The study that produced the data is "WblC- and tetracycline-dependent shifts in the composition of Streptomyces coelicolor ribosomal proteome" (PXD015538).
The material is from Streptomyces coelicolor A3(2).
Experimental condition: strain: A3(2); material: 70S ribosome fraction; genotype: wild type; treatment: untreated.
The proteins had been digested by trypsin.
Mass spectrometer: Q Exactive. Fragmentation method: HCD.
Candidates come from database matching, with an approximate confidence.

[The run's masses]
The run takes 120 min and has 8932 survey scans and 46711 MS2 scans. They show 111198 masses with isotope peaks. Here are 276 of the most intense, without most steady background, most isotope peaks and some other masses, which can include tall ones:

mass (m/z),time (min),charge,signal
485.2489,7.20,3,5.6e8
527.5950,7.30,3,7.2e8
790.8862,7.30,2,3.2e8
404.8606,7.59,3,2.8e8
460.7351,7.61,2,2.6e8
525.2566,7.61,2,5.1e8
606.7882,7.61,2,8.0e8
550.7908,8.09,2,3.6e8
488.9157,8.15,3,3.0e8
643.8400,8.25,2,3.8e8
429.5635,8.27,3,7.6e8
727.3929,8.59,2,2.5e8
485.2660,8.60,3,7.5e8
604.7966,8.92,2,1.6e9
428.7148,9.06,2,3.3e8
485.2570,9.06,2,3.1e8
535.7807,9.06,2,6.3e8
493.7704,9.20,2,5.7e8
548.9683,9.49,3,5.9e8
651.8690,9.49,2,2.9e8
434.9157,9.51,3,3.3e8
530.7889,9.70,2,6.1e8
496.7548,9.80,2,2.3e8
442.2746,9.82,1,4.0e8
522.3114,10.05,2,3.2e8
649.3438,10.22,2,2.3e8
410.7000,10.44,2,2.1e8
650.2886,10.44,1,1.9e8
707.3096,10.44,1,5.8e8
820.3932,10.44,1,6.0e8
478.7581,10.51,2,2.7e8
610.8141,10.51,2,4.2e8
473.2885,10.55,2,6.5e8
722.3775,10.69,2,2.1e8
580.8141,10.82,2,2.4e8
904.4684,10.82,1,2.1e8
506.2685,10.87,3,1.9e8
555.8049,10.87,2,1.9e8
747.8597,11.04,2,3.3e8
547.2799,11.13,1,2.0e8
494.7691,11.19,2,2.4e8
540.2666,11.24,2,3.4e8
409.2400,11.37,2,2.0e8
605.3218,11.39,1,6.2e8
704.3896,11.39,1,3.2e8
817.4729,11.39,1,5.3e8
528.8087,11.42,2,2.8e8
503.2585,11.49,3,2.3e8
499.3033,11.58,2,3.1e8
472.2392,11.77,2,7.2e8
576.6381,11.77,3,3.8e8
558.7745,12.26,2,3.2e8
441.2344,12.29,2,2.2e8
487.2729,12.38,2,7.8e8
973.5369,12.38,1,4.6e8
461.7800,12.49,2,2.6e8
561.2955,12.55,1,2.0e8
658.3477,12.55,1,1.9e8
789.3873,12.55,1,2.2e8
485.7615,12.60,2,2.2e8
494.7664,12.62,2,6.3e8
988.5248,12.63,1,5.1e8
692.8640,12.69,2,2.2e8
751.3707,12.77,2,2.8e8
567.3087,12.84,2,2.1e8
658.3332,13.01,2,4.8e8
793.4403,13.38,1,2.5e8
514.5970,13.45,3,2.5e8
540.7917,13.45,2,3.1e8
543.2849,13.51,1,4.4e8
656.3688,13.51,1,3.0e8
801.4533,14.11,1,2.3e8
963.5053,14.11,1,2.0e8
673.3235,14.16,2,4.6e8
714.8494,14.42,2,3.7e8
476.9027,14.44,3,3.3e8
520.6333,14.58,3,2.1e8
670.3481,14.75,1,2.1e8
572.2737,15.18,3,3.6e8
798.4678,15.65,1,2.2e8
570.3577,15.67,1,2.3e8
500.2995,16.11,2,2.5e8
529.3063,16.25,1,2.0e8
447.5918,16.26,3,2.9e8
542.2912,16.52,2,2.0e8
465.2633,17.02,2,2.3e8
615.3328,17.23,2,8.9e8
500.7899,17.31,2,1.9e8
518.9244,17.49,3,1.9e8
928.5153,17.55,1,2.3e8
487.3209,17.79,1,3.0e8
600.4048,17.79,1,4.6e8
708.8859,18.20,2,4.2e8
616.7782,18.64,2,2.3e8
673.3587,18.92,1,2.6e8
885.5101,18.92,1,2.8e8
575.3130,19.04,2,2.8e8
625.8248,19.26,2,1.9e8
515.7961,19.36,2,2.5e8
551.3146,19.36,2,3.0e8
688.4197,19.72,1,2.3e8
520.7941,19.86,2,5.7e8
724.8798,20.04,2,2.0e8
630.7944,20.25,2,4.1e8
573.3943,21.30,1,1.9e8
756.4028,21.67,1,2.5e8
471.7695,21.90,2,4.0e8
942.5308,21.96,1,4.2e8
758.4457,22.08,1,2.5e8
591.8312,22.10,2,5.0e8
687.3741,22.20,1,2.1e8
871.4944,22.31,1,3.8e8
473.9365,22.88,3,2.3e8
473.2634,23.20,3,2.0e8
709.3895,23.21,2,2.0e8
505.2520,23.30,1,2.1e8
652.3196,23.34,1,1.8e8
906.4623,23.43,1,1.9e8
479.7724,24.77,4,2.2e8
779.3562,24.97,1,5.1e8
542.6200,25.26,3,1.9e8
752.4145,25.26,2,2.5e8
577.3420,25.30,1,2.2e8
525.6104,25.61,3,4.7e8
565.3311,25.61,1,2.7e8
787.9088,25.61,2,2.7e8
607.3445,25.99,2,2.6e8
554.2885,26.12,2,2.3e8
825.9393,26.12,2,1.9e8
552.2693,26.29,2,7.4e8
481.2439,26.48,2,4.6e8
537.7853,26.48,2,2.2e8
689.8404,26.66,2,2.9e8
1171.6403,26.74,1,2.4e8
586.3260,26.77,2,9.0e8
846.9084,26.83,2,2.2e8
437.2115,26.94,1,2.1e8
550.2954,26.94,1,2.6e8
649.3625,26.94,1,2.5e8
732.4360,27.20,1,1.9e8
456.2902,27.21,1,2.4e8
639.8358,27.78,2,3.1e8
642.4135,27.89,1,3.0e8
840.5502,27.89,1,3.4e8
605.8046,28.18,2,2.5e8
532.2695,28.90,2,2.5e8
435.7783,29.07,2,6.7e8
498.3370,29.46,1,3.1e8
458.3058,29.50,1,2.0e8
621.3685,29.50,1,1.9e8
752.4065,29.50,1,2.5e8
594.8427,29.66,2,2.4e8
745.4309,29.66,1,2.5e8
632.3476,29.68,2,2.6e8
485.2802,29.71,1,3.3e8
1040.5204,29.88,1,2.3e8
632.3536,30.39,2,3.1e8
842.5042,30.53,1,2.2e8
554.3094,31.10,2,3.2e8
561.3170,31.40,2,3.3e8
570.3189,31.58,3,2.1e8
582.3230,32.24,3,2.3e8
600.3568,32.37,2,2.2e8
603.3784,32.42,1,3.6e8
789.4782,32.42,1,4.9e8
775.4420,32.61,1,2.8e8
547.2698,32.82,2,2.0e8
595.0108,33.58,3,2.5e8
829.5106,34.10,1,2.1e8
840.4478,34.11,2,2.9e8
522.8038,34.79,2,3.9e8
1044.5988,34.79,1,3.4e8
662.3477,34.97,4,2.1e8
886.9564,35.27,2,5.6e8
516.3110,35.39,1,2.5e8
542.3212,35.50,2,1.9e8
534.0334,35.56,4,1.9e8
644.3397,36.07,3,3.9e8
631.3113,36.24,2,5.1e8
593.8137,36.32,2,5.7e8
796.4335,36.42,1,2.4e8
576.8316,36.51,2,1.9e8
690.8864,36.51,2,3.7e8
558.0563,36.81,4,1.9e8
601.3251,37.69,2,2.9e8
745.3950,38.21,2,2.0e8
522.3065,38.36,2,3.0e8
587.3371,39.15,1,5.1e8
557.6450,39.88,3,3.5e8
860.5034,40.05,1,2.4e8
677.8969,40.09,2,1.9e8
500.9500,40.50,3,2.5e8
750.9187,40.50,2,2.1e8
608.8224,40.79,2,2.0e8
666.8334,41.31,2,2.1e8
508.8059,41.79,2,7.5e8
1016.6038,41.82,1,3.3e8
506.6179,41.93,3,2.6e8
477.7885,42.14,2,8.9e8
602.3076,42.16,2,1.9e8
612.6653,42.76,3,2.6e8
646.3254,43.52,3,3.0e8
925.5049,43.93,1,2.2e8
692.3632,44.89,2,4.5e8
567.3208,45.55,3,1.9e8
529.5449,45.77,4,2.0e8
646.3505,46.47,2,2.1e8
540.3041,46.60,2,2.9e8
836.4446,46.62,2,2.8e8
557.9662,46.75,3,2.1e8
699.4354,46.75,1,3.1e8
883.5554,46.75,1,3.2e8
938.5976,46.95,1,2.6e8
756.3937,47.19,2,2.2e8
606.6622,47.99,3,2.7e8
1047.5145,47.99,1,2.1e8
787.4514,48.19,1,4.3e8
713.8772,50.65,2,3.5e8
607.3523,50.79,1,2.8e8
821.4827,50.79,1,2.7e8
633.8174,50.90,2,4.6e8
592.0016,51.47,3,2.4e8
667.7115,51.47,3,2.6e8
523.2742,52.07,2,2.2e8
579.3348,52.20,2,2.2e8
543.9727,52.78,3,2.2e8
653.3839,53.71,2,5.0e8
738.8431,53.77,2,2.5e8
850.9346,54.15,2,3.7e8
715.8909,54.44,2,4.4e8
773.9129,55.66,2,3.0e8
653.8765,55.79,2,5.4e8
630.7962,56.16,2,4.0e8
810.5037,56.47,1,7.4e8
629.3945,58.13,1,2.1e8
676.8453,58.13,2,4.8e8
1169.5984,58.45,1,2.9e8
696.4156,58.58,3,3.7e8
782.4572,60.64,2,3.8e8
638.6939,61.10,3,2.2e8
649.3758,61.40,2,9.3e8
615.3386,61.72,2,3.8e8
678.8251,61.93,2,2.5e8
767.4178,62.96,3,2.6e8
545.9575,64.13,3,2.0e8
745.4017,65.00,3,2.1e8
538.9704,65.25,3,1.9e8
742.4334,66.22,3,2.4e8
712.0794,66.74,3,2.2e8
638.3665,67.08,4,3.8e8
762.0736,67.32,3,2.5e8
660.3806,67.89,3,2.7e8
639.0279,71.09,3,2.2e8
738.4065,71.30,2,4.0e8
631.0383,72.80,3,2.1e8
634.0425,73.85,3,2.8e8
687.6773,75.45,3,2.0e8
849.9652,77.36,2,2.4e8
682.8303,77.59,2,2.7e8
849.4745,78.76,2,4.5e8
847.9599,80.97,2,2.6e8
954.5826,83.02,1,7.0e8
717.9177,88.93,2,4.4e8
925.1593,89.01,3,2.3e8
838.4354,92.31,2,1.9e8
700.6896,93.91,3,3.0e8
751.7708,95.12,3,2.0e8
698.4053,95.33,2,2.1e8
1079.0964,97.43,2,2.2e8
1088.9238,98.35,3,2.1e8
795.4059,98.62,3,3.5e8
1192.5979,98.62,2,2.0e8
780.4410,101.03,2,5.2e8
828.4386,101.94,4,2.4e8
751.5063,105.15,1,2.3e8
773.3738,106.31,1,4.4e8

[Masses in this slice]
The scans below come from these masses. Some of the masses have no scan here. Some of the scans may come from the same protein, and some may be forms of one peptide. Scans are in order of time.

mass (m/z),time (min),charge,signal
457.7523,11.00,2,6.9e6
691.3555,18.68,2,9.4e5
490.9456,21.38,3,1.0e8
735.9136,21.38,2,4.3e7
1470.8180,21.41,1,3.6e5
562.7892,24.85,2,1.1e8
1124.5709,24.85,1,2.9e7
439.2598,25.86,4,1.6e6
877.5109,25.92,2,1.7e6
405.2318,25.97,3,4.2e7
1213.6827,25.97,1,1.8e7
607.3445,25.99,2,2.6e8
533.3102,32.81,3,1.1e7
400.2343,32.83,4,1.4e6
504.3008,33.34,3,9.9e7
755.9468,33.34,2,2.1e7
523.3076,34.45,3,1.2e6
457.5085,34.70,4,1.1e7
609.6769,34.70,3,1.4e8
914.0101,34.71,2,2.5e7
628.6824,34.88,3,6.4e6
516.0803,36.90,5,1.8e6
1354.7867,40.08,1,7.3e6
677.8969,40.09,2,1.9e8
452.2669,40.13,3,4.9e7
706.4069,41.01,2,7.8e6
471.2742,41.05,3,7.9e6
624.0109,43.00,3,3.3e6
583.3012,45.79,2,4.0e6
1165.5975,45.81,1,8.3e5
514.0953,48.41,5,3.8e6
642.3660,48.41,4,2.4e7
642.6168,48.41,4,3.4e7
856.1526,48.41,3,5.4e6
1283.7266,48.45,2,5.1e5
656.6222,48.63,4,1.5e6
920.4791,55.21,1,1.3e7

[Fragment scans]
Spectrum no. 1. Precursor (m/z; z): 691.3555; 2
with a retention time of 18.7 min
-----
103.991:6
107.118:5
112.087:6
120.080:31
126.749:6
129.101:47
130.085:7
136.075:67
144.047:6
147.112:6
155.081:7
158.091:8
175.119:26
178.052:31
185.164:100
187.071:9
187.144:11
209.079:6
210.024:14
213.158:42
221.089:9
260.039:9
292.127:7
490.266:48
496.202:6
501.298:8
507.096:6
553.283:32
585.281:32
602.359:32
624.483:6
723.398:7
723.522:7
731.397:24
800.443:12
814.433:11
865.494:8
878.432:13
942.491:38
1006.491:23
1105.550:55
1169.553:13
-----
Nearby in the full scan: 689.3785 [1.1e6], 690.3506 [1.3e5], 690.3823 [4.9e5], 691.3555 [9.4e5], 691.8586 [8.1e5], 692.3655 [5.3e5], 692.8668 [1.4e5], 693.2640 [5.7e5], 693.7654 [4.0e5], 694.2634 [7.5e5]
Ions assigned: a2+ (185.164); imm(Y) (136.075); y10-CH4SO+ (1105.550); y1-H2O+ (129.101); b2+ (213.158); y9-CH4SO+ (942.491); y10++ (585.281); y10-CH4SO++ (553.283); y5+ (602.359); y6+ (731.397); y9+ (1006.491); y7+ (878.432); y10+ (1169.553); y7-CH4SO+ (814.433); YG internal (221.089); EG internal (187.071); y1-NH3+ (130.085); YGA internal (292.127); imm(R-NH3) (112.087); y1+ (147.112)
Leading candidate: IVYGAM[Oxidation]EGLREK 99%

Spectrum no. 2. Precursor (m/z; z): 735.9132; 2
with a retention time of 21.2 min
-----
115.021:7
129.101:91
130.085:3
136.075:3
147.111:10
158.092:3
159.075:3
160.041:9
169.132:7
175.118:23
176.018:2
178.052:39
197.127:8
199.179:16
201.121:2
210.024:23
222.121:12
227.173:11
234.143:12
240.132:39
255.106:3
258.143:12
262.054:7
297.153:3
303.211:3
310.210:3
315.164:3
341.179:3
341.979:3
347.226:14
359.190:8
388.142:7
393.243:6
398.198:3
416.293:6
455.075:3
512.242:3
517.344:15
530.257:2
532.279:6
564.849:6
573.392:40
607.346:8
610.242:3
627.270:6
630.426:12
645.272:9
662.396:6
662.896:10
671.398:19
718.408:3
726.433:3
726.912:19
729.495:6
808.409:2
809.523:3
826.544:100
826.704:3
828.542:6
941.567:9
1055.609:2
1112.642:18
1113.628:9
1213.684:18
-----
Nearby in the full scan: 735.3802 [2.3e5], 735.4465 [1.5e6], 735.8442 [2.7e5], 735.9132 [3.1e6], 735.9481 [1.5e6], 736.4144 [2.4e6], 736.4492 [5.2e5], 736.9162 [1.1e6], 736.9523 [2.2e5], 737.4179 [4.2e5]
Ions assigned: y7+ (826.544); b2-H2O+ (240.132); y1+ (175.118); precursor-H2O++ (726.912); y12++ (671.398); y11+ (1213.684); y10+ (1112.642); y4+ (517.344); b2+ (258.143); y5+ (630.426); y12-H2O++ isotope (662.896); b6+ (645.272); y8+ (941.567); PV internal (197.127); b3+ (359.190); y11++ (607.346); PV-CO internal (169.132); TGND internal (388.142); y12-H2O++ (662.396); b6-H2O+ (627.270); y3+ (416.293); y6+ (729.495); y7-NH3+ (809.523); TG internal (159.075); y1-NH3+ (158.092); y2+ (303.211); b3-H2O+ (341.179); PVI internal (310.210); b5-H2O+ (512.242); b4-H2O+ (398.198); b5+ (530.257); y9+ (1055.609)
Leading candidate: EKTGNDPVITLKR 99%

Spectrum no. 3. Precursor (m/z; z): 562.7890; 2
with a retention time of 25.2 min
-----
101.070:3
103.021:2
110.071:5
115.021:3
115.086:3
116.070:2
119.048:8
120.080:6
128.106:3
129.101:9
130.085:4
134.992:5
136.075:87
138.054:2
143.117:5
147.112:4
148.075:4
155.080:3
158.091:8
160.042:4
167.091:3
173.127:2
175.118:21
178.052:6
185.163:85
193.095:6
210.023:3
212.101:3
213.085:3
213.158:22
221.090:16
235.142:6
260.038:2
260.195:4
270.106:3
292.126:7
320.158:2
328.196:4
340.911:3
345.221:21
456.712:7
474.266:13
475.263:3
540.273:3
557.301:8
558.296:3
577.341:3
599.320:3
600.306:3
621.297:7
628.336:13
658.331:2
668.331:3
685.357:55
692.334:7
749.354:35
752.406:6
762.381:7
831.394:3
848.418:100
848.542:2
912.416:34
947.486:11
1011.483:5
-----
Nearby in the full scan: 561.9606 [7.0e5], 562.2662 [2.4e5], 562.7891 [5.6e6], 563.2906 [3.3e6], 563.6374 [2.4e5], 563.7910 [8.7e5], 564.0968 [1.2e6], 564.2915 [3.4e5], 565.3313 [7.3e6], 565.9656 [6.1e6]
Compared with scan 1, this peptide measures about 257.13 Da lighter. The peaks in common include that scan's b2+. Moved by the same mass: that scan's y5+ to 345.221 (y3+ here), y6+ to 474.266 (y4+ here), y7+ to 621.297 (y5+ here), y9+ to 749.354 (y7+ here), y10+ to 912.416 (y8+ here).
Ions assigned: y8-CH4SO+ (848.418); imm(Y) (136.075); a2+ (185.163); y7-CH4SO+ (685.357); y7+ (749.354); y8+ (912.416); b2+ (213.158); y3+ (345.221); y1+ (175.118); YG internal (221.090); y6-CH4SO+ (628.336); y4+ (474.266); y9-CH4SO+ (947.486); y5-CH4SO+ (557.301); y1-NH3+ (158.091); y5+ (621.297); y8++ (456.712); y6+ (692.334); YGA internal (292.126); YG-CO internal (193.095); y9+ (1011.483); y3-NH3+ (328.196); VYG internal (320.158)
Leading candidate: IVYGAM[Oxidation]EGLR 99%

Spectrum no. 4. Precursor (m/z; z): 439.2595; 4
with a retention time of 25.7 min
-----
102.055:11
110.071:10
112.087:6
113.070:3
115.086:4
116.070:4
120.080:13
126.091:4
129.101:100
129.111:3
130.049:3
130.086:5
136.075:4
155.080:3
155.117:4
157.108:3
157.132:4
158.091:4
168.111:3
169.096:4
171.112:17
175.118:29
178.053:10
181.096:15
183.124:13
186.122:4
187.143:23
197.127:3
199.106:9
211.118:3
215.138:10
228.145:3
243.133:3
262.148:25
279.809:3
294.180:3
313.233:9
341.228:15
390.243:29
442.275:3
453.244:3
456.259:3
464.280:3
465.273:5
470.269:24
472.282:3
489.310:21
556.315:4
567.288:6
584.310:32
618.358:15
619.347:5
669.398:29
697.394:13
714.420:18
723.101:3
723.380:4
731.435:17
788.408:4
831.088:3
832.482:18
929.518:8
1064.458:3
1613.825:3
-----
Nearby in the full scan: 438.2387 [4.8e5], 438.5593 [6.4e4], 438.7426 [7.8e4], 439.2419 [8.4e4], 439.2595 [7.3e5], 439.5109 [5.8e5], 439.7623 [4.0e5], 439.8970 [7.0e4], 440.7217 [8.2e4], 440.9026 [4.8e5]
Ions assigned: b5+ (584.310); y3+ (390.243); y1+ (175.118); a6+ (669.398); y2+ (262.148); b4+ (470.269); TL-CO internal (187.143); y4+ (489.310); y7+ (832.482); PT-CO internal (171.112); y6+ (731.435); PT-H2O internal (181.096); y5+ (618.358); b3+ (341.228); b6+ (697.394); imm(E) (102.055); TL internal (215.138); a3+ (313.233); PT internal (199.106); b5-NH3+ (567.288); imm(R-NH3) (112.087); y8++ (465.273); y1-NH3+ (158.091); a5+ (556.315); TL-H2O internal (197.127); b4-NH3+ (453.244); b2-NH3+ (211.118); a1+ (129.111); b2+ (228.145); a4+ (442.275); y1-H2O+ (157.108); y4-NH3+ (472.282); LE internal (243.133)
Leading candidate: RALENIKPTLEVKSR 99%

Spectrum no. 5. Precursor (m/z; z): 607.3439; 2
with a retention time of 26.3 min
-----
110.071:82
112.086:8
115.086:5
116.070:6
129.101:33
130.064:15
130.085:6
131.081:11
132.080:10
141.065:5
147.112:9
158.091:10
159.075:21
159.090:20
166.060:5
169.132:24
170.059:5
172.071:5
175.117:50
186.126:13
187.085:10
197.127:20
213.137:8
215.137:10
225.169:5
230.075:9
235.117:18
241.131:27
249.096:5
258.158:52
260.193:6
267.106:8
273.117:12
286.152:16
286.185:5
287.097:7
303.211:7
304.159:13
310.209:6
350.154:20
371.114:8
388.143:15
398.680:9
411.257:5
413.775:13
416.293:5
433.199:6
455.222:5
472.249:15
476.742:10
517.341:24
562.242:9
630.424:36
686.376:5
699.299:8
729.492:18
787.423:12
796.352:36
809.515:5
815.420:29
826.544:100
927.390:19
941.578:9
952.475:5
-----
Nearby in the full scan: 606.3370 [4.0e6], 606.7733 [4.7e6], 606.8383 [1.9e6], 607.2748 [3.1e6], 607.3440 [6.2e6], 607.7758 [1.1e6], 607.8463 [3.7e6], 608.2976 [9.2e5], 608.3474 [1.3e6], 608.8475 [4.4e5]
Relative to scan 2, this peptide measures about 257.14 Da lighter. Shared peaks include scan 2's y1+, y2+, y3+, y4+, y5+, y6+, y7+ and y8+. Moved by the same mass: scan 2's b5+ to 273.117 (b3+ here), b6+ to 388.143 (b4+ here).
Ions assigned: y7+ (826.544); y1+ (175.117); y5+ (630.424); y4+ (517.341); b2+ (159.075); y6+ (729.492); b4+ (388.143); y7++ (413.775); b3+ (273.117); a2+ (131.081); y1-NH3+ (158.091); y8+ (941.578); b4-NH3+ (371.114); imm(R-NH3) (112.086); GND internal (287.097); y2+ (303.211); PVI internal (310.209); y7-NH3+ (809.515); y3+ (416.293); b2-H2O+ (141.065); y2-NH3+ (286.185); PVIT internal (411.257)
Leading candidate: TGNDPVITLKR 99%

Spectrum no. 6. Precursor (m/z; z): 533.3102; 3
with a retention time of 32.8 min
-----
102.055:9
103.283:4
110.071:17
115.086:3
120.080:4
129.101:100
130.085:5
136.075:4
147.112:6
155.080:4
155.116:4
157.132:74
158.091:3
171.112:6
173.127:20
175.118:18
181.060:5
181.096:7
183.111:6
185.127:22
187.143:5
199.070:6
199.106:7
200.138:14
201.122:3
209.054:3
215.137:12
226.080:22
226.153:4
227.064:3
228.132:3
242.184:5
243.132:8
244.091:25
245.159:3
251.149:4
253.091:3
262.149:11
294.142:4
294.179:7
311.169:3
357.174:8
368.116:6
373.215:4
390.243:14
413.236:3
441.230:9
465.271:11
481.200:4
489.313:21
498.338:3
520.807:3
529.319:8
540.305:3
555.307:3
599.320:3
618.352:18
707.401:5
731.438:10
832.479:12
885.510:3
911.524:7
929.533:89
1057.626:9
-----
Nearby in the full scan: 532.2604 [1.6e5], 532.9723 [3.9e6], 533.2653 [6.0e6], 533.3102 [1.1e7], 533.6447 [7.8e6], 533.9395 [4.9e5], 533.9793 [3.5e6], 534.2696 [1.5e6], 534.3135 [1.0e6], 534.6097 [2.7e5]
Compared with scan 4, the neutral mass is about 156.10 Da lighter. The peaks in common include scan 4's y1+, y2+, y3+, y4+, y5+, y6+, y7+ and y8++. Moved by the same mass: that scan's b3+ to 185.127 (b2+ here).
Ions assigned: y8+ (929.533); a2+ (157.132); EN internal (244.091); EN-H2O internal (226.080); b2+ (185.127); y4+ (489.313); y1+ (175.118); y5+ (618.352); NI-CO internal (200.138); y3+ (390.243); TL internal (215.137); y7+ (832.479); y2+ (262.149); y8++ (465.271); y6+ (731.438); y9+ (1057.626); imm(E) (102.055); PTLE internal (441.230); y9++ (529.319); LE internal (243.132); LEN internal (357.174); PT-H2O internal (181.096); PT internal (199.106); y8-H2O+ (911.524); PT-CO internal (171.112); y12++ (707.401); TL-CO internal (187.143); IK internal (242.184); y3-NH3+ (373.215); KP internal (226.153); y1-NH3+ (158.091); y4++ (245.159); NI internal (228.132); y9-NH3++ (520.807); b10++ (555.307)
Leading candidate: ALENIKPTLEVKSR 99%

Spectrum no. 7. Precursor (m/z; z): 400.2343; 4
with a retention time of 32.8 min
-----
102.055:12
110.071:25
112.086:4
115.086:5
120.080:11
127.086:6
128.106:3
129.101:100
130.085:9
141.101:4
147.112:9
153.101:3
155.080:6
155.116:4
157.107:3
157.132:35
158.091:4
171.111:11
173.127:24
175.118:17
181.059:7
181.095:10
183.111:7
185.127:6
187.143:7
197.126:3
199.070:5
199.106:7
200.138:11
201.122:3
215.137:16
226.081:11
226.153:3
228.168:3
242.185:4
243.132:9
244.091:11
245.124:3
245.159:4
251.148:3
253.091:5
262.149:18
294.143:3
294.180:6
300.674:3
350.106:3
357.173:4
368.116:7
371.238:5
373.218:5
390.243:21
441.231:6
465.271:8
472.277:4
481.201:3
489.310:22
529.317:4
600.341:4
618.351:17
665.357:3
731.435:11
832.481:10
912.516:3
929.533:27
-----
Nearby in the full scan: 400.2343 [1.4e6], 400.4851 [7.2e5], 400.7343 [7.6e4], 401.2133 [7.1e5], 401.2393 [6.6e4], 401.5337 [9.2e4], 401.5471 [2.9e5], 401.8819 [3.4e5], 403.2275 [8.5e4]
The same neutral mass as scan 6, at another charge and at about the same time. The peaks in common include scan 6's y4+, y4++, y5+, y6+, y7+, y8+, y8++ and y9++.
Ions assigned: a2+ (157.132); y8+ (929.533); y4+ (489.310); y3+ (390.243); y2+ (262.149); y1+ (175.118); y5+ (618.351); imm(E) (102.055); y6+ (731.435); y7+ (832.481); y8++ (465.271); b2+ (185.127); PTLE internal (441.231); y3-NH3+ (373.218); imm(R-NH3) (112.086); y5-H2O+ (600.341); y1-NH3+ (158.091); y9++ (529.317); LEN internal (357.173); y4++ (245.159); y2-NH3+ (245.124); y1-H2O+ (157.107); y8-NH3+ (912.516); y5-H2O++ (300.674)
Leading candidate: ALENIKPTLEVKSR 99%

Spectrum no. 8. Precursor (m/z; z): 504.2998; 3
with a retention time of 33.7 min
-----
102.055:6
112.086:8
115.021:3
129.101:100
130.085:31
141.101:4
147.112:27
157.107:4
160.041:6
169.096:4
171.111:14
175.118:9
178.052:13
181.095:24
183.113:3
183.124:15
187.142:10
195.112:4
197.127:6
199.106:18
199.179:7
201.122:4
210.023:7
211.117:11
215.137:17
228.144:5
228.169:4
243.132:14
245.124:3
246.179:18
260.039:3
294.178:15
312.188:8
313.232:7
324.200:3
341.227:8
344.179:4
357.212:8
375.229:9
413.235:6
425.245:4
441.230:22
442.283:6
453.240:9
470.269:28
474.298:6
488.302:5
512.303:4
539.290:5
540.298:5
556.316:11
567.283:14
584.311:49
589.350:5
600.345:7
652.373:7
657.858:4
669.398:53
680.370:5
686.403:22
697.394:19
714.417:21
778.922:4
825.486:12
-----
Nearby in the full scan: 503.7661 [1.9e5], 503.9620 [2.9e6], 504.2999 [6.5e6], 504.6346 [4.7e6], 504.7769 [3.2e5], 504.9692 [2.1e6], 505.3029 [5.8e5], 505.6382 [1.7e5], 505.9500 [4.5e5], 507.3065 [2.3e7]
Compared with scan 4, this peptide measures about 243.13 Da lighter. Recurring here: scan 4's b2+, b3+, b4+, b5+ and b6+. Shifted by that mass: that scan's y3+ to 147.112 (y1+ here), y4+ to 246.179 (y2+ here), y6+ to 488.302 (y4+ here), y7+ to 589.350 (y5+ here).
Ions assigned: y1-H2O+ (129.101); a6+ (669.398); b5+ (584.311); y1-NH3+ (130.085); b4+ (470.269); y1+ (147.112); PT-H2O internal (181.095); y6+ (686.403); PTLE internal (441.230); b6+ (697.394); y2+ (246.179); PT internal (199.106); TL internal (215.137); PTL-H2O internal (294.178); PT-CO internal (171.111); b5-NH3+ (567.283); LE internal (243.132); b7+ (825.486); a5+ (556.316); b2-NH3+ (211.117); TL-CO internal (187.142); b4-NH3+ (453.240); imm(R-NH3) (112.086); y3-H2O+ (357.212); b3+ (341.227); PTL internal (312.188); a3+ (313.232); TL-H2O internal (197.127); imm(E) (102.055); b2+ (228.144); b6-NH3+ (680.370); y5+ (589.350); PTLEV internal (540.298); y4+ (488.302); y2-H2O+ (228.169); TLE internal (344.179); b3-NH3+ (324.200)
Leading candidate: RALENIKPTLEVK 99%

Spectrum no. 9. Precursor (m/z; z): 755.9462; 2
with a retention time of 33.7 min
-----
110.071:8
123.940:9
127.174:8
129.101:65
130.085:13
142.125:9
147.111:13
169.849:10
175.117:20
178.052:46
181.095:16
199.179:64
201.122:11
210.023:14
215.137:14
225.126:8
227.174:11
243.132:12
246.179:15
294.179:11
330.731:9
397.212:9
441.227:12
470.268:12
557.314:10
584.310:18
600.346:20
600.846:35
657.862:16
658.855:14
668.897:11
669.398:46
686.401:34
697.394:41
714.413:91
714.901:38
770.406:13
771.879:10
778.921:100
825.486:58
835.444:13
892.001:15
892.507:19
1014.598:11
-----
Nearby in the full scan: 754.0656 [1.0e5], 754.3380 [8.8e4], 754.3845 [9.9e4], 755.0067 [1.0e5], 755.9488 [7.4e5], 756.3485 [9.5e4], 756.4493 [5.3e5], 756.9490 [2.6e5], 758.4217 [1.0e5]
Same neutral mass as scan 8, at another charge and at about the same time. Recurring here: scan 8's b4+, b5+, b6+, b7+, y1+, y2+ and y6+.
Ions assigned: y1-H2O+ (129.101); b7+ (825.486); a6+ (669.398); b6+ (697.394); y6+ (686.401); b5+ (584.310); y2+ (246.179); y1+ (147.111); y1-NH3+ (130.085); b4+ (470.268); PTLE internal (441.227)
Leading candidate: RALENIKPTLEVK 99%

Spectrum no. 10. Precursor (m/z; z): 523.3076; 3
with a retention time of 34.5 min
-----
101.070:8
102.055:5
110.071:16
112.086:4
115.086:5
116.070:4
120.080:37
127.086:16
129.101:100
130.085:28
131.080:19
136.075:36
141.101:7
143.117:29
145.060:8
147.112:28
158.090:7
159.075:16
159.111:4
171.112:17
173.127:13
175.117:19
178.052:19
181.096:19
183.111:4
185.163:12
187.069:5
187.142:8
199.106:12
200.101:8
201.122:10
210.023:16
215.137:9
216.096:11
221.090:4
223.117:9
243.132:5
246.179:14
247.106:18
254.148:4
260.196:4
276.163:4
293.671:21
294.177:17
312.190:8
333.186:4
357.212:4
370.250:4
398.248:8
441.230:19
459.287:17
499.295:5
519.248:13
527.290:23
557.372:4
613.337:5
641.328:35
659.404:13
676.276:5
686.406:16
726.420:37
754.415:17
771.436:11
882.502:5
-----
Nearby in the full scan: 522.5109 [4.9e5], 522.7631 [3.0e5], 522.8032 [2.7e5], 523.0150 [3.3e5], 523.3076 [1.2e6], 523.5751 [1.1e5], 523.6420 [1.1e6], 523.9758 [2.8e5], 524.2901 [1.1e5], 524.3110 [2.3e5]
Against scan 9, this peptide measures about 57.02 Da heavier. Shared peaks include scan 9's y1+, y2+ and y6+. Moved by the same mass: that scan's b4+ to 527.290, b5+ to 641.328, b6+ to 754.415, b7+ to 882.502.
Ions assigned: y1-H2O+ (129.101); a6+ (726.420); b5+ (641.328); y1+ (147.112); y1-NH3+ (130.085); b4+ (527.290); PTLE internal (441.230); b6+ (754.415); PTL-H2O internal (294.177); y6+ (686.406); y2+ (246.179); b3+ (398.248); PTL internal (312.190); b7+ (882.502); a4+ (499.295); a5+ (613.337); imm(E) (102.055); y3-H2O+ (357.212); a3+ (370.250); imm(R-NH3) (112.086)
Leading candidate: [Carbamidomethyl]-RALENIKPTLEVK 70%

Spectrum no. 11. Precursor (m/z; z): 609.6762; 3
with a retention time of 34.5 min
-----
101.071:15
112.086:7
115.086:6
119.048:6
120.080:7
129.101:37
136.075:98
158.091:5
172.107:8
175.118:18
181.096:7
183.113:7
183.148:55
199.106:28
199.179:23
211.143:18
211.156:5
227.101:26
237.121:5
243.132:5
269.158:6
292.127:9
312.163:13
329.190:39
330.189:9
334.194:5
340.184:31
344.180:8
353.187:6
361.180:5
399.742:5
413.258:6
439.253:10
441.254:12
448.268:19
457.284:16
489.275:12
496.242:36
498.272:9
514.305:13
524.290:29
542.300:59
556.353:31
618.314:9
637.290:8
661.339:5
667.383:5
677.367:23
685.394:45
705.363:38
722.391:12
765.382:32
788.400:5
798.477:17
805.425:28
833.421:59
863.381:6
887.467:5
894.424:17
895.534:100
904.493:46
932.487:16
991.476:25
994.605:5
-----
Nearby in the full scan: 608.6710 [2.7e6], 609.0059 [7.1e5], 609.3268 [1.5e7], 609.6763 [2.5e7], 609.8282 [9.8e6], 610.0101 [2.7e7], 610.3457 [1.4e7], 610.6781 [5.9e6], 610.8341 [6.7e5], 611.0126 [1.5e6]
Ions assigned: y8+ (895.534); imm(Y) (136.075); b8+ (833.421); b6+ (542.300); PI-CO internal (183.148); a9+ (904.493); y6+ (685.394); y3+ (329.190); b7+ (705.363); y5+ (556.353); PIE internal (340.184); b6-H2O+ (524.290); a8+ (805.425); a7+ (677.367); y8++ (448.268); PI internal (211.143); y1+ (175.118); y7+ (798.477); b9+ (932.487); y4+ (457.284); imm(Q) (101.071); a6+ (514.305); y3-NH3+ (312.163); b5+ (441.254); VPIE internal (439.253); YQ internal (292.127); b7-H2O++ (344.180); b2-NH3++ (120.080); imm(R-NH3) (112.086); a5+ (413.258); b7++ (353.187); y6-H2O+ (667.383); y7++ (399.742); y9+ (994.605); IE internal (243.132); y6-H2O++ (334.194); y1-NH3+ (158.091)
Leading candidate: RVGGATYQVPIEVKPGR 99%

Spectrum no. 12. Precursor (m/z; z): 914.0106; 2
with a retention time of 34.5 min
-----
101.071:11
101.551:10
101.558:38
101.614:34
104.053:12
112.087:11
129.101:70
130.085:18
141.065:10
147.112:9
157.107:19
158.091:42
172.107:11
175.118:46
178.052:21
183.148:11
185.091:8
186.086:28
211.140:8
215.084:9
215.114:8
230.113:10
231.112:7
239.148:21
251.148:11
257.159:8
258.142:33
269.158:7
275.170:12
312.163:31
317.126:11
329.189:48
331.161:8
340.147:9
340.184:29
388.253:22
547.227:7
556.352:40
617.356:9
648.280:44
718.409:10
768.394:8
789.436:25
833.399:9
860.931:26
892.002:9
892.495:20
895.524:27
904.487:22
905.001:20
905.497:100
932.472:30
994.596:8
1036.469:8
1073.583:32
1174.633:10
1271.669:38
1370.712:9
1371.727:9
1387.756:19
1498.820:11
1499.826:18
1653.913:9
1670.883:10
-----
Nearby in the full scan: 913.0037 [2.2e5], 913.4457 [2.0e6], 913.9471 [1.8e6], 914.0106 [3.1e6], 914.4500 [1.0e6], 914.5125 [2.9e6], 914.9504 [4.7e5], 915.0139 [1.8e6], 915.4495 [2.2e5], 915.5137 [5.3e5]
Same neutral mass as scan 11, in a different charge state and at about the same time. The peaks in common include that scan's b9+, y1+, y3+, y5+, y8+ and y9+.
Ions assigned: precursor-NH3++ (905.497); y3+ (329.189); y1+ (175.118); y1-NH3+ (158.091); y5+ (556.352); b12+ (1271.669); y3-NH3+ (312.163); b9+ (932.472); PIE internal (340.184); GGA internal (186.086); y8+ (895.524); b15-H2O++ (789.436); a9+ (904.487); b2-NH3+ (239.148); precursor-H2O++ (905.001); y1-H2O+ (157.107); b14+ isotope (1499.826); imm(Q) (101.071); imm(R-NH3) (112.087); b14+ (1498.820); y16+ (1670.883); GAT internal (230.113); b13+ isotope (1371.727); b13+ (1370.712); y16-NH3+ (1653.913); y9+ (994.596); y2-NH3+ (215.114)
Leading candidate: RVGGATYQVPIEVKPGR 90%

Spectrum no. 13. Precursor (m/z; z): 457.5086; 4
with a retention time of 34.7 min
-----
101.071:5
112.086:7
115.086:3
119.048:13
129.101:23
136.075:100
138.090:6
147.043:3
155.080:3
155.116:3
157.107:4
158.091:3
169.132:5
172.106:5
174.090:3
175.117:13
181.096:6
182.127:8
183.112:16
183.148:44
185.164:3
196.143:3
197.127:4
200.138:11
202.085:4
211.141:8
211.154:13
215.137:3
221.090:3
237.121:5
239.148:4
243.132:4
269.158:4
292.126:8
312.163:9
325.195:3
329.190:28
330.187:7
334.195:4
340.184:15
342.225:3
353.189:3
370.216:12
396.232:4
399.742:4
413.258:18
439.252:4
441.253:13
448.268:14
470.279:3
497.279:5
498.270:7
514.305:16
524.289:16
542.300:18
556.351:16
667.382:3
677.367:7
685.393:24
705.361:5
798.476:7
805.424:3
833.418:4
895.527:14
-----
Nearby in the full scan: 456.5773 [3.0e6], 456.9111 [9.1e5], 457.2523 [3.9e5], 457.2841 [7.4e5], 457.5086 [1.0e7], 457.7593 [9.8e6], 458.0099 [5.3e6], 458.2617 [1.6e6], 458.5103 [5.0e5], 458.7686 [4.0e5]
The same neutral mass as scan 12, in a different charge state and at about the same time. The peaks in common include that scan's y1+, y3+, y5+ and y8+.
Ions assigned: imm(Y) (136.075); PI-CO internal (183.148); y3+ (329.190); y6+ (685.393); a5+ (413.258); b6+ (542.300); b6-H2O+ (524.289); y5+ (556.351); a6+ (514.305); PIE internal (340.184); y8+ (895.527); y8++ (448.268); b5+ (441.253); y1+ (175.117); b4+ (370.216); y3-NH3+ (312.163); YQ internal (292.126); PI internal (211.141); y7+ (798.476); imm(R-NH3) (112.086); a7+ (677.367); imm(Q) (101.071); VP-CO internal (169.132); b7+ (705.361); IE internal (243.132); y6-H2O++ (334.195); y1-H2O+ (157.107); VPIE internal (439.252); y7++ (399.742); b2-NH3+ (239.148); b8+ (833.418); VP internal (197.127); y1-NH3+ (158.091); PG internal (155.080); a4+ (342.225); y6-H2O+ (667.382); a8+ (805.424); IE-CO internal (215.137)
Leading candidate: RVGGATYQVPIEVKPGR 99%

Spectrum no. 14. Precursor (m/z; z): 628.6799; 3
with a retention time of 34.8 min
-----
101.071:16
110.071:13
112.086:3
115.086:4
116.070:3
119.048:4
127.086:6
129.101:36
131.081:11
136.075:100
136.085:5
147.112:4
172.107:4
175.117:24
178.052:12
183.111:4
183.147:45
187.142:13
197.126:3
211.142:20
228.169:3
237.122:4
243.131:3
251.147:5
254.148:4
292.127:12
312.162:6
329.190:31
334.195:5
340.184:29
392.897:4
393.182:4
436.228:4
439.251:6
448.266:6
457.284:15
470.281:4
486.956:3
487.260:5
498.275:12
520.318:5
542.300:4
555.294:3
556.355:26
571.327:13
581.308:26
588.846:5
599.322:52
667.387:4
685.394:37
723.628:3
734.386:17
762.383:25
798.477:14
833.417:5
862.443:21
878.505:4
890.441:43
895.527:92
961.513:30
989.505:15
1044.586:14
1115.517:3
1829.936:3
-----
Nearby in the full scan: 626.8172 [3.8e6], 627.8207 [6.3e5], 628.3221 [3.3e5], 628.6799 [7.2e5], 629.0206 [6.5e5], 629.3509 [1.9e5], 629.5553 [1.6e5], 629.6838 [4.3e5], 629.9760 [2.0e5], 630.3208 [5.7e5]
Compared with scan 11, the neutral mass is about 57.01 Da heavier. The peaks in common include scan 11's y1+, y3+, y4+, y5+, y6+, y7+, y8+ and y8++. Shifted by that mass: that scan's b5+ to 498.275, b6+ to 599.322, b7+ to 762.383, b8+ to 890.441, b9+ to 989.505.
Ions assigned: imm(Y) (136.075); y8+ (895.527); b6+ (599.322); PI-CO internal (183.147); b8+ (890.441); y6+ (685.394); y3+ (329.190); a9+ (961.513); PIE internal (340.184); y5+ (556.355); b6-H2O+ (581.308); b7+ (762.383); y1+ (175.117); a8+ (862.443); PI internal (211.142); a7+ (734.386); imm(Q) (101.071); y4+ (457.284); b9+ (989.505); y7+ (798.477); a6+ (571.327); b5+ (498.275); YQ internal (292.127); y3-NH3+ (312.162); VPIE internal (439.251); y8++ (448.266); y6-H2O++ (334.195); a5+ (470.281); y8-NH3+ (878.505); y6-H2O+ (667.387); imm(R-NH3) (112.086); VK internal (228.169); IE internal (243.131); VP internal (197.126)
Leading candidate: [Carbamidomethyl]-RVGGATYQVPIEVKPGR 70%

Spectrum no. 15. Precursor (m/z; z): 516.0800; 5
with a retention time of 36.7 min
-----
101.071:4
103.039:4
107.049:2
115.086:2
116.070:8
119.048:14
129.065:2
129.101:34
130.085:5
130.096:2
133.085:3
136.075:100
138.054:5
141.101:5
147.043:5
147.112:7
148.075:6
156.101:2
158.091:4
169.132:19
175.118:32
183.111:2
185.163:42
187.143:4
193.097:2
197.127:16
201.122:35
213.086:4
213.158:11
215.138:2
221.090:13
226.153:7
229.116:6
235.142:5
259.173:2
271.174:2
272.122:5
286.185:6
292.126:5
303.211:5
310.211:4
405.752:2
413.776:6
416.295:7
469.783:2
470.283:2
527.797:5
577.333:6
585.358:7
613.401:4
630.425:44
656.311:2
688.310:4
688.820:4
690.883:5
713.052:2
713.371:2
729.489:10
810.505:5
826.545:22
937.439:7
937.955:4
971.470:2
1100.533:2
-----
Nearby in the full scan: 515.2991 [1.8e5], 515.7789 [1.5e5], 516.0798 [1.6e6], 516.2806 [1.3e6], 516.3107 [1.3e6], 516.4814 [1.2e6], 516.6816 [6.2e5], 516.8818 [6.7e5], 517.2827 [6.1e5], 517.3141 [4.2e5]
Against scan 2, this peptide measures about 1105.55 Da heavier. Shared peaks include scan 2's y1+, y2+, y3+, y5+, y6+ and y7+.
Ions assigned: imm(Y) (136.075); y5+ (630.425); a2+ (185.163); y1+ (175.118); y7+ (826.545); PV-CO internal (169.132); PV internal (197.127); YG internal (221.090); b2+ (213.158); y6+ (729.489); y3+ (416.295); y7++ (413.776); y2-NH3+ (286.185); y2+ (303.211); YGA internal (292.126); y1-NH3+ (158.091); y5-NH3+ (613.401); GA-CO internal (101.071); PVI internal (310.211); DP internal (213.086); IT-CO internal (187.143); GA internal (129.065); YG-CO internal (193.097); y4++ (259.173); IT internal (215.138)
Leading candidate: IVYGAM[Oxidation]EGLREKTGNDPVITLKR 90%

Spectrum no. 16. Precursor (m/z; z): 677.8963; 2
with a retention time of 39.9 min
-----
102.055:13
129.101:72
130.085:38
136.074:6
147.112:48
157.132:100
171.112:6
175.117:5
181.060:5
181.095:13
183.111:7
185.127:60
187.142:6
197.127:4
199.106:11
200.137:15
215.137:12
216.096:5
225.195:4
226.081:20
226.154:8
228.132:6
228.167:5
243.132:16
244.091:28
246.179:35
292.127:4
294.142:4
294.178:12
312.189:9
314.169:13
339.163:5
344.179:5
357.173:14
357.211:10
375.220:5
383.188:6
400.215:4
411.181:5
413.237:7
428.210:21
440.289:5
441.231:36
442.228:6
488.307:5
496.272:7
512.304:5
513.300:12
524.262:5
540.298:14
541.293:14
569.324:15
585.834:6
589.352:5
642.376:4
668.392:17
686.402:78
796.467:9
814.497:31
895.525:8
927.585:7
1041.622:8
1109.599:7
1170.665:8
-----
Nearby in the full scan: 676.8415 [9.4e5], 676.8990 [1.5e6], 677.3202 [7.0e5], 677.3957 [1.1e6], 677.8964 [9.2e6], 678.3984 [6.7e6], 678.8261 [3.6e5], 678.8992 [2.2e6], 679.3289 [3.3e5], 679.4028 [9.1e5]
Relative to scan 8, this peptide measures about 156.10 Da lighter. Recurring here: that scan's y1+, y2+, y4+, y5+ and y6+. Shifted by that mass: that scan's b3+ to 185.127 (b2+ here), b4+ to 314.169 (b3+ here), b5+ to 428.210 (b4+ here), b6+ to 541.293 (b5+ here).
Ions assigned: a2+ (157.132); y6+ (686.402); y1-H2O+ (129.101); b2+ (185.127); y1+ (147.112); y1-NH3+ (130.085); PTLE internal (441.231); y2+ (246.179); y7+ (814.497); EN internal (244.091); b4+ (428.210); EN-H2O internal (226.081); y6-H2O+ (668.392); LE internal (243.132); NI-CO internal (200.137); b5+ (541.293); LEN internal (357.173); PTLEV internal (540.298); b3+ (314.169); PT-H2O internal (181.095); imm(E) (102.055); a5+ (513.300); PTL-H2O internal (294.178); TL internal (215.137); PT internal (199.106); y3-H2O+ (357.211); PTL internal (312.189); KP internal (226.154); y9+ (1041.622); y10+ (1170.665); y8+ (927.585); NI internal (228.132); PT-CO internal (171.112); TL-CO internal (187.142); y10++ (585.834); y2-H2O+ (228.167); b4-NH3+ (411.181); b5-NH3+ (524.262); y3+ (375.220); y4+ (488.307); TLE internal (344.179); y5+ (589.352); y9-H2O++ (512.304); EN-CO internal (216.096); LEN-H2O internal (339.163); a4+ (400.215); y11++ (642.376); TL-H2O internal (197.127)
Leading candidate: ALENIKPTLEVK 99%

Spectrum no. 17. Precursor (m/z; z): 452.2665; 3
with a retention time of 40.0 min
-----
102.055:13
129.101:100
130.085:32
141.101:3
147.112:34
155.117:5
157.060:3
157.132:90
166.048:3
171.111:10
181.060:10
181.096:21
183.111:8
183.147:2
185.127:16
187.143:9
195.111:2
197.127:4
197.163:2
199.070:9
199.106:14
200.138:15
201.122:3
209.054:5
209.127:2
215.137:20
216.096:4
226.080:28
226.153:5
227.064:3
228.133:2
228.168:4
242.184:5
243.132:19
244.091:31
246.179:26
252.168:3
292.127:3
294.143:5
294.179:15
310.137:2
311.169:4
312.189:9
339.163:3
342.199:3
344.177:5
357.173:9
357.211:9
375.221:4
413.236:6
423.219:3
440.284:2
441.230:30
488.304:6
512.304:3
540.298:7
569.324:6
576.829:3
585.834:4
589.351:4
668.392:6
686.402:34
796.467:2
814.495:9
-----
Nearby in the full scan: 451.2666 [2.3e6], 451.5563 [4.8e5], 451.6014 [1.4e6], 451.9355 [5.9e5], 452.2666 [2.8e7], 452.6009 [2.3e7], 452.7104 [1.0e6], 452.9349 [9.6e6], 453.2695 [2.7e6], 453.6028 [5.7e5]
Same neutral mass as scan 16, at another charge and at about the same time. Shared peaks include that scan's y1+, y2+, y3+, y4+, y5+, y6+, y7+ and y10++.
Ions assigned: y1-H2O+ (129.101); a2+ (157.132); y1+ (147.112); y6+ (686.402); y1-NH3+ (130.085); PTLE internal (441.230); y2+ (246.179); b2+ (185.127); PTL-H2O internal (294.179); imm(E) (102.055); PTL internal (312.189); LEN internal (357.173); y3-H2O+ (357.211); y7+ (814.495); PTLEV internal (540.298); y6-H2O+ (668.392); y4+ (488.304); TLE internal (344.177); y2-H2O+ (228.168); y5+ (589.351); y10++ (585.834); y3+ (375.221); y9-H2O++ (512.304); LEN-H2O internal (339.163); LEV internal (342.199); y10-H2O++ (576.829); IKPT internal (440.284)
Leading candidate: ALENIKPTLEVK 99%

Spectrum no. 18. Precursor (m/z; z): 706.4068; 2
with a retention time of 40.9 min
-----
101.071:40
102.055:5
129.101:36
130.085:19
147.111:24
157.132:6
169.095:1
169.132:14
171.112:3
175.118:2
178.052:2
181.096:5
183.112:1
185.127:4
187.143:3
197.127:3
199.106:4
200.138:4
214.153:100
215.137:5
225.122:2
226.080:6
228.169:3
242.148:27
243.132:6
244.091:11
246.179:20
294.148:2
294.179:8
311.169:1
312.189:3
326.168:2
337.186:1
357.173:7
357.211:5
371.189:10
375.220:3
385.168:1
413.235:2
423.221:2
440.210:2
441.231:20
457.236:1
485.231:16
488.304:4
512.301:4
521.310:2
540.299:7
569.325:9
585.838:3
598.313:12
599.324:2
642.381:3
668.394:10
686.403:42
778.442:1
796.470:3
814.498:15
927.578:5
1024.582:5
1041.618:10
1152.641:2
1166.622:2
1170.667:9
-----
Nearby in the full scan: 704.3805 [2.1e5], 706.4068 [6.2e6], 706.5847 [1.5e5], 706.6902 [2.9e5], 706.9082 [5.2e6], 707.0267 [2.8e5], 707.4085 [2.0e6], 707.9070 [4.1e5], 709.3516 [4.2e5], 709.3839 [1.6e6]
Against scan 16, the neutral mass is about 57.02 Da heavier. Shared peaks include that scan's y4+, y6+, y7+, y8+, y9+, y10+, y10++ and y11++. Shifted by that mass: scan 16's b2+ to 242.148, b3+ to 371.189, b4+ to 485.231, b5+ to 598.313.
Ions assigned: a2+ (214.153); y6+ (686.403); a1+ (101.071); y1-H2O+ (129.101); b2+ (242.148); y1+ (147.111); y2+ (246.179); PTLE internal (441.231); y1-NH3+ (130.085); b4+ (485.231); y7+ (814.498); b5+ (598.313); EN internal (244.091); b3+ (371.189); y6-H2O+ (668.394); y9+ (1041.618); y10+ (1170.667); PTL-H2O internal (294.179); LEN internal (357.173); PTLEV internal (540.299); LE internal (243.132); EN-H2O internal (226.080); PT-H2O internal (181.096); imm(E) (102.055); TL internal (215.137); y8+ (927.578); y3-H2O+ (357.211); PT internal (199.106); y4+ (488.304); y3+ (375.220); y2-H2O+ (228.169); PTL internal (312.189); TL-H2O internal (197.127); PT-CO internal (171.112); y11++ (642.381); TL-CO internal (187.143); y10++ (585.838); y10-H2O+ (1152.641); y9++ (521.310); b10+ (1166.622); LE-H2O internal (225.122); a4+ (457.236)
Leading candidate: [Carbamidomethyl]-ALENIKPTLEVK 90%

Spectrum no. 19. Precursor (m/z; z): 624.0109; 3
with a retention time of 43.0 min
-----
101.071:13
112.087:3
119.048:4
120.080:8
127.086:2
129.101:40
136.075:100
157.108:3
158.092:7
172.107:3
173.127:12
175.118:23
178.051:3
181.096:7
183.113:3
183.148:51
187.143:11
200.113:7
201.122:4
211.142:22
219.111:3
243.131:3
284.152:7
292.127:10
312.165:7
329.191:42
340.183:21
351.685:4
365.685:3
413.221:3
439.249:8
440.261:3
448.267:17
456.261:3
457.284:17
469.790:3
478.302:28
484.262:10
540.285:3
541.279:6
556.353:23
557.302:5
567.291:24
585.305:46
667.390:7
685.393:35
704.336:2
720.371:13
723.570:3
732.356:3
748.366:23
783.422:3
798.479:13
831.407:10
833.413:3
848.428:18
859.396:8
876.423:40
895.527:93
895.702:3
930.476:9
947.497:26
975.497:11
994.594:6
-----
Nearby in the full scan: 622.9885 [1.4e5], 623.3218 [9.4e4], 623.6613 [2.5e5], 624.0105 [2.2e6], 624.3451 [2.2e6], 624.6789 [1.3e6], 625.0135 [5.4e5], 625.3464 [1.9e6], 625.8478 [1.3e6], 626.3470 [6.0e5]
Relative to scan 11, this peptide measures about 43.00 Da heavier. The peaks in common include that scan's y3+, y4+, y5+, y6+, y7+, y8+, y8++ and y9+. Moved by the same mass: scan 11's b5+ to 484.262, b6+ to 585.305, b7+ to 748.366, b8+ to 876.423, b9+ to 975.497.
Ions assigned: imm(Y) (136.075); y8+ (895.527); PI-CO internal (183.148); b6+ (585.305); y3+ (329.191); b8+ (876.423); y6+ (685.393); a9+ (947.497); b6-H2O+ (567.291); y5+ (556.353); y1+ (175.118); b7+ (748.366); PI internal (211.142); PIE internal (340.183); a8+ (848.428); y8++ (448.267); y4+ (457.284); a7+ (720.371); imm(Q) (101.071); y7+ (798.479); b9+ (975.497); b5+ (484.262); YQ internal (292.127); VPIE internal (439.249); b8-NH3+ (859.396); y3-NH3+ (312.165); y1-NH3+ (158.092); b6-H2O++ (284.152); b1+ (200.113); y9+ (994.594); y4-NH3+ (440.261); a5+ (456.261); b7-H2O++ (365.685); b4+ (413.221); y1-H2O+ (157.108); IE internal (243.131); imm(R-NH3) (112.087)
Leading candidate: [Carbamyl]-RVGGATYQVPIEVKPGR 85%

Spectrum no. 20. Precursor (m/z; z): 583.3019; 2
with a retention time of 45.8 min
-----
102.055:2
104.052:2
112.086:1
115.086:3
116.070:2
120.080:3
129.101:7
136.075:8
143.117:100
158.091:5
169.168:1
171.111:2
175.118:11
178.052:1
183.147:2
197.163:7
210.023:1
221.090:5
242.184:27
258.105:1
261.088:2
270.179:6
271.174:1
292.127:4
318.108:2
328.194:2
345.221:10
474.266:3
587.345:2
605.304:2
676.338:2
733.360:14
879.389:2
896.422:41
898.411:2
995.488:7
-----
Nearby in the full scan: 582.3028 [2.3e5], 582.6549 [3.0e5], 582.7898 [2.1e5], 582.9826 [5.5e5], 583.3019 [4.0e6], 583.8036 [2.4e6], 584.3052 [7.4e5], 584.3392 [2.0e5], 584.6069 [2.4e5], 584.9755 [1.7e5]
Compared with scan 3, this peptide measures about 41.03 Da heavier. The peaks in common include that scan's y1+, y3+ and y4+. Shifted by that mass: scan 3's y6+ to 733.360 (y7+ here).
Ions assigned: a1+ (143.117); y8+ (896.422); a2+ (242.184); y7+ (733.360); y1+ (175.118); y3+ (345.221); imm(Y) (136.075); y9+ (995.488); b2+ (270.179); YG internal (221.090); y1-NH3+ (158.091); YGA internal (292.127); y4+ (474.266); imm(M) (104.052); y8-NH3+ (879.389); y6+ (676.338); y5+ (605.304); MEG internal (318.108); y3-NH3+ (328.194); ME internal (261.088); b1+ (171.111); imm(E) (102.055); imm(R-NH3) (112.086); y2-NH3+ (271.174)
Leading candidate: [Carbamidomethyl]-IVYGAMEGLR 85%

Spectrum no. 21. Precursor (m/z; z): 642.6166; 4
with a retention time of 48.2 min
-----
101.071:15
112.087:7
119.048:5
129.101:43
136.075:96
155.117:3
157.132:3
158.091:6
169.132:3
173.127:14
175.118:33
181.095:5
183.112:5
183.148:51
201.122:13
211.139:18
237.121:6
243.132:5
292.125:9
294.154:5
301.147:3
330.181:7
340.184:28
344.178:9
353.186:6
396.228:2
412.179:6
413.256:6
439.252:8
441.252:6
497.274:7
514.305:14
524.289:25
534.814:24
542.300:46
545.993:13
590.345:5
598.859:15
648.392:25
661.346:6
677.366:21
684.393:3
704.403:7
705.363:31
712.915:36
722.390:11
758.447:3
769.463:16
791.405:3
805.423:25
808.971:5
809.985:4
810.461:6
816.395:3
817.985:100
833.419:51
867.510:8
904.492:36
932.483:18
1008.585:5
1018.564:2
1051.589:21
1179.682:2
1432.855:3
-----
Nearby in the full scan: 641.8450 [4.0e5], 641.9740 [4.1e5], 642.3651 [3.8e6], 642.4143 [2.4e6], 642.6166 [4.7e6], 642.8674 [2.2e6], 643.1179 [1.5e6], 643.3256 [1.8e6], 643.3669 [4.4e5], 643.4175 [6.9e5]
Ions assigned: y15++ (817.985); imm(Y) (136.075); b8+ (833.419); b6+ (542.300); y13++ (712.915); a9+ (904.492); y1+ (175.118); b7+ (705.363); PIE internal (340.184); b6-H2O+ (524.289); a8+ (805.423); y12++ (648.392); y10++ (534.814); y10-NH3+ (1051.589); a7+ (677.366); b9+ (932.483); y14++ (769.463); y11++ (598.859); imm(Q) (101.071); a6+ (514.305); YQ internal (292.125); b7-H2O++ (344.178); y16++ (867.510); VPIE internal (439.252); imm(R-NH3) (112.087); y13-NH3++ (704.403); y1-NH3+ (158.091); a5+ (413.256); b7++ (353.186); b5+ (441.252); IE internal (243.132); y15-H2O++ (808.971); y11-NH3++ (590.345); y7+ (758.447); b8-NH3+ (816.395); y11-NH3+ (1179.682)
Leading candidate: RVGGATYQVPIEVKPGRANTLALR via the M+1 peak 99%

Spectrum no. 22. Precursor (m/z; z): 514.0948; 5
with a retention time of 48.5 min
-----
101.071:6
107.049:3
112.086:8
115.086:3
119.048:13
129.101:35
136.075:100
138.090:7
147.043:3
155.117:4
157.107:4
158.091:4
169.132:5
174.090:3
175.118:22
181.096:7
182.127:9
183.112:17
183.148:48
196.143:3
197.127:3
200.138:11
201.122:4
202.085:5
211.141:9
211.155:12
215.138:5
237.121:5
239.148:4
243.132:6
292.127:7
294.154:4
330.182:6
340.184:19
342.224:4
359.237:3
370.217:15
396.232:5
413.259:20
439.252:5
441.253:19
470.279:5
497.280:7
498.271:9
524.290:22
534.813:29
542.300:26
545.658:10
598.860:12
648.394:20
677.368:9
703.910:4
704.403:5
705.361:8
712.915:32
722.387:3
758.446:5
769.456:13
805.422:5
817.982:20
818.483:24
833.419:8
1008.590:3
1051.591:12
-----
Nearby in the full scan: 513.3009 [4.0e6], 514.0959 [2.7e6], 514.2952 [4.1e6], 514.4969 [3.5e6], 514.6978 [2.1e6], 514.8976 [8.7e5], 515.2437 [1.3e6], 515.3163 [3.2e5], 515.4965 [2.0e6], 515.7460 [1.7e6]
Compared with scan 11, the neutral mass is about 739.43 Da heavier. Shared peaks include that scan's b5+, b6+, b7+, b8+ and y1+. Moved by the same mass, divided by the ion's charge: scan 11's y7++ to 769.456 (y14++ here), y8++ to 817.982 (y15++ here).
Ions assigned: imm(Y) (136.075); PI-CO internal (183.148); y13++ (712.915); y10++ (534.813); b6+ (542.300); y15++ isotope (818.483); y1+ (175.118); b6-H2O+ (524.290); y15++ (817.982); y12++ (648.394); a5+ (413.259); PIE internal (340.184); b5+ (441.253); b4+ (370.217); y14++ (769.456); y11++ (598.860); y10-NH3+ (1051.591); y15+++ (545.658); PI internal (211.141); a7+ (677.368); b8+ (833.419); imm(R-NH3) (112.086); b7+ (705.361); YQ internal (292.127); IE internal (243.132); imm(Q) (101.071); y7+ (758.446); y13-NH3++ (704.403); a8+ (805.422); VP-CO internal (169.132); TL internal (215.138); VPIE internal (439.252); y1-NH3+ (158.091); a4+ (342.224); y13-H2O++ (703.910); y1-H2O+ (157.107); b2-NH3+ (239.148); VP internal (197.127); y3+ (359.237)
Leading candidate: RVGGATYQVPIEVKPGRANTLALR 99%

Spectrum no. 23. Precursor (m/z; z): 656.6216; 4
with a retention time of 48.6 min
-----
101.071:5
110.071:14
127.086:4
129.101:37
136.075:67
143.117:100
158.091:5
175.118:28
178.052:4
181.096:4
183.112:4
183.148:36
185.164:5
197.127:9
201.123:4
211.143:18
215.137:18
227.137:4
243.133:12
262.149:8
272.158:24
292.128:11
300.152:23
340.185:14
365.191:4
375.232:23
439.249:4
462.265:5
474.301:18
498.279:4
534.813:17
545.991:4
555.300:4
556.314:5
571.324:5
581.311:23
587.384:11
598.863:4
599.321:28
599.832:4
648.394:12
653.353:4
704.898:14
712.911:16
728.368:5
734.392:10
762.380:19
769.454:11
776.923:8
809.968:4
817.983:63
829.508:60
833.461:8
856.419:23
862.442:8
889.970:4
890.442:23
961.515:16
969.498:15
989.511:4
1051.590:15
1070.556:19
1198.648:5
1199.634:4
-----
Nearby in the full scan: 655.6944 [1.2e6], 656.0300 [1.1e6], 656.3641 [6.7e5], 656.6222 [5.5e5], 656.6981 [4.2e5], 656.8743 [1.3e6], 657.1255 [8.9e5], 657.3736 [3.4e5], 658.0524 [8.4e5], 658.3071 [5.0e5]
Ions assigned: imm(Y) (136.075); y15++ (817.983); b6+ (599.321); y1+ (175.118); b6-H2O+ (581.311); b8+ (890.442); b7+ (762.380); y10++ (534.813); a9+ (961.515); y13++ (712.911); y10-NH3+ (1051.590); PIE internal (340.185); y12++ (648.394); y14++ (769.454); a7+ (734.392); a8+ (862.442); a6+ (571.324); imm(Q) (101.071); y1-NH3+ (158.091); VPIE internal (439.249); y11++ (598.863); b5+ (498.279); b9+ (989.511); b11+ (1199.634)
Leading candidate: [Carbamidomethyl]-RVGGATYQVPIEVKPGRANTLALR 25%

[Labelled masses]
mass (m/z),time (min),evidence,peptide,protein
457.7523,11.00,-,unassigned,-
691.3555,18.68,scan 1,IVYGAM[Oxidation]EGLREK,rspG
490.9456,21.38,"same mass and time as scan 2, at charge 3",EKTGNDPVITLKR,rspG
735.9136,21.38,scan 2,EKTGNDPVITLKR,rspG
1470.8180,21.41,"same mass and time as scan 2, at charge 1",EKTGNDPVITLKR,rspG
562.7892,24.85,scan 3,IVYGAM[Oxidation]EGLR,rspG
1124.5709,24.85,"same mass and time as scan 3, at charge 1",IVYGAM[Oxidation]EGLR,rspG
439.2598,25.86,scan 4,RALENIKPTLEVKSR,rspG
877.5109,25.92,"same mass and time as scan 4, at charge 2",RALENIKPTLEVKSR,rspG
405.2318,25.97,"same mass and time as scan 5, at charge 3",TGNDPVITLKR,rspG
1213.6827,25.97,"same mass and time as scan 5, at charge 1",TGNDPVITLKR,rspG
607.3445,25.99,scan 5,TGNDPVITLKR,rspG
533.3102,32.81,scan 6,ALENIKPTLEVKSR,rspG
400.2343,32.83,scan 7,ALENIKPTLEVKSR,rspG
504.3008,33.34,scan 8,RALENIKPTLEVK,rspG
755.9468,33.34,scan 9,RALENIKPTLEVK,rspG
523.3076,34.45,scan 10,[Carbamidomethyl]-RALENIKPTLEVK (uncertain),"rspG, if the peptide is right"
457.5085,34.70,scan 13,RVGGATYQVPIEVKPGR,rspG
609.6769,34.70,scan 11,RVGGATYQVPIEVKPGR,rspG
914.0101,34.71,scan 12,RVGGATYQVPIEVKPGR,rspG
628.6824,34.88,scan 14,[Carbamidomethyl]-RVGGATYQVPIEVKPGR (uncertain),"rspG, if the peptide is right"
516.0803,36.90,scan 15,IVYGAM[Oxidation]EGLREKTGNDPVITLKR,rspG
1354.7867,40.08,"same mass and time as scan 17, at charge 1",ALENIKPTLEVK,rspG
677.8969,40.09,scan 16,ALENIKPTLEVK,rspG
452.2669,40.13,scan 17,ALENIKPTLEVK,rspG
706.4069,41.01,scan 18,[Carbamidomethyl]-ALENIKPTLEVK,rspG
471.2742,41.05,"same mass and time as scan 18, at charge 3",[Carbamidomethyl]-ALENIKPTLEVK,rspG
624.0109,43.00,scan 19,[Carbamyl]-RVGGATYQVPIEVKPGR,rspG
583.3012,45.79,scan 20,[Carbamidomethyl]-IVYGAMEGLR,rspG
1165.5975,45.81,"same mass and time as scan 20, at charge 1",[Carbamidomethyl]-IVYGAMEGLR,rspG
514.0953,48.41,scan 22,RVGGATYQVPIEVKPGRANTLALR,rspG
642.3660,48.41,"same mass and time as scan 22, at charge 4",RVGGATYQVPIEVKPGRANTLALR,rspG
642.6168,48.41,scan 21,RVGGATYQVPIEVKPGRANTLALR via the M+1 peak,rspG
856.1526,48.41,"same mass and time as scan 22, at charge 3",RVGGATYQVPIEVKPGRANTLALR,rspG
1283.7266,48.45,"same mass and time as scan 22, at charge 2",RVGGATYQVPIEVKPGRANTLALR,rspG
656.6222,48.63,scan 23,[Carbamidomethyl]-RVGGATYQVPIEVKPGRANTLALR (only a guess),"rspG, if the peptide is right"
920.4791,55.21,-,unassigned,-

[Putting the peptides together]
- Scans 1, 2, 3, 4, 5, 6, 7, 8, 9, 11, 12, 13, 15, 16, 17, 18, 19, 20, 21 and 22: 11 peptides of Small ribosomal subunit protein uS7 (rspG, Q9L0K4). These scans cover residues 42-102 of its 156 residues. Scans 10, 14 and 23 may belong here too.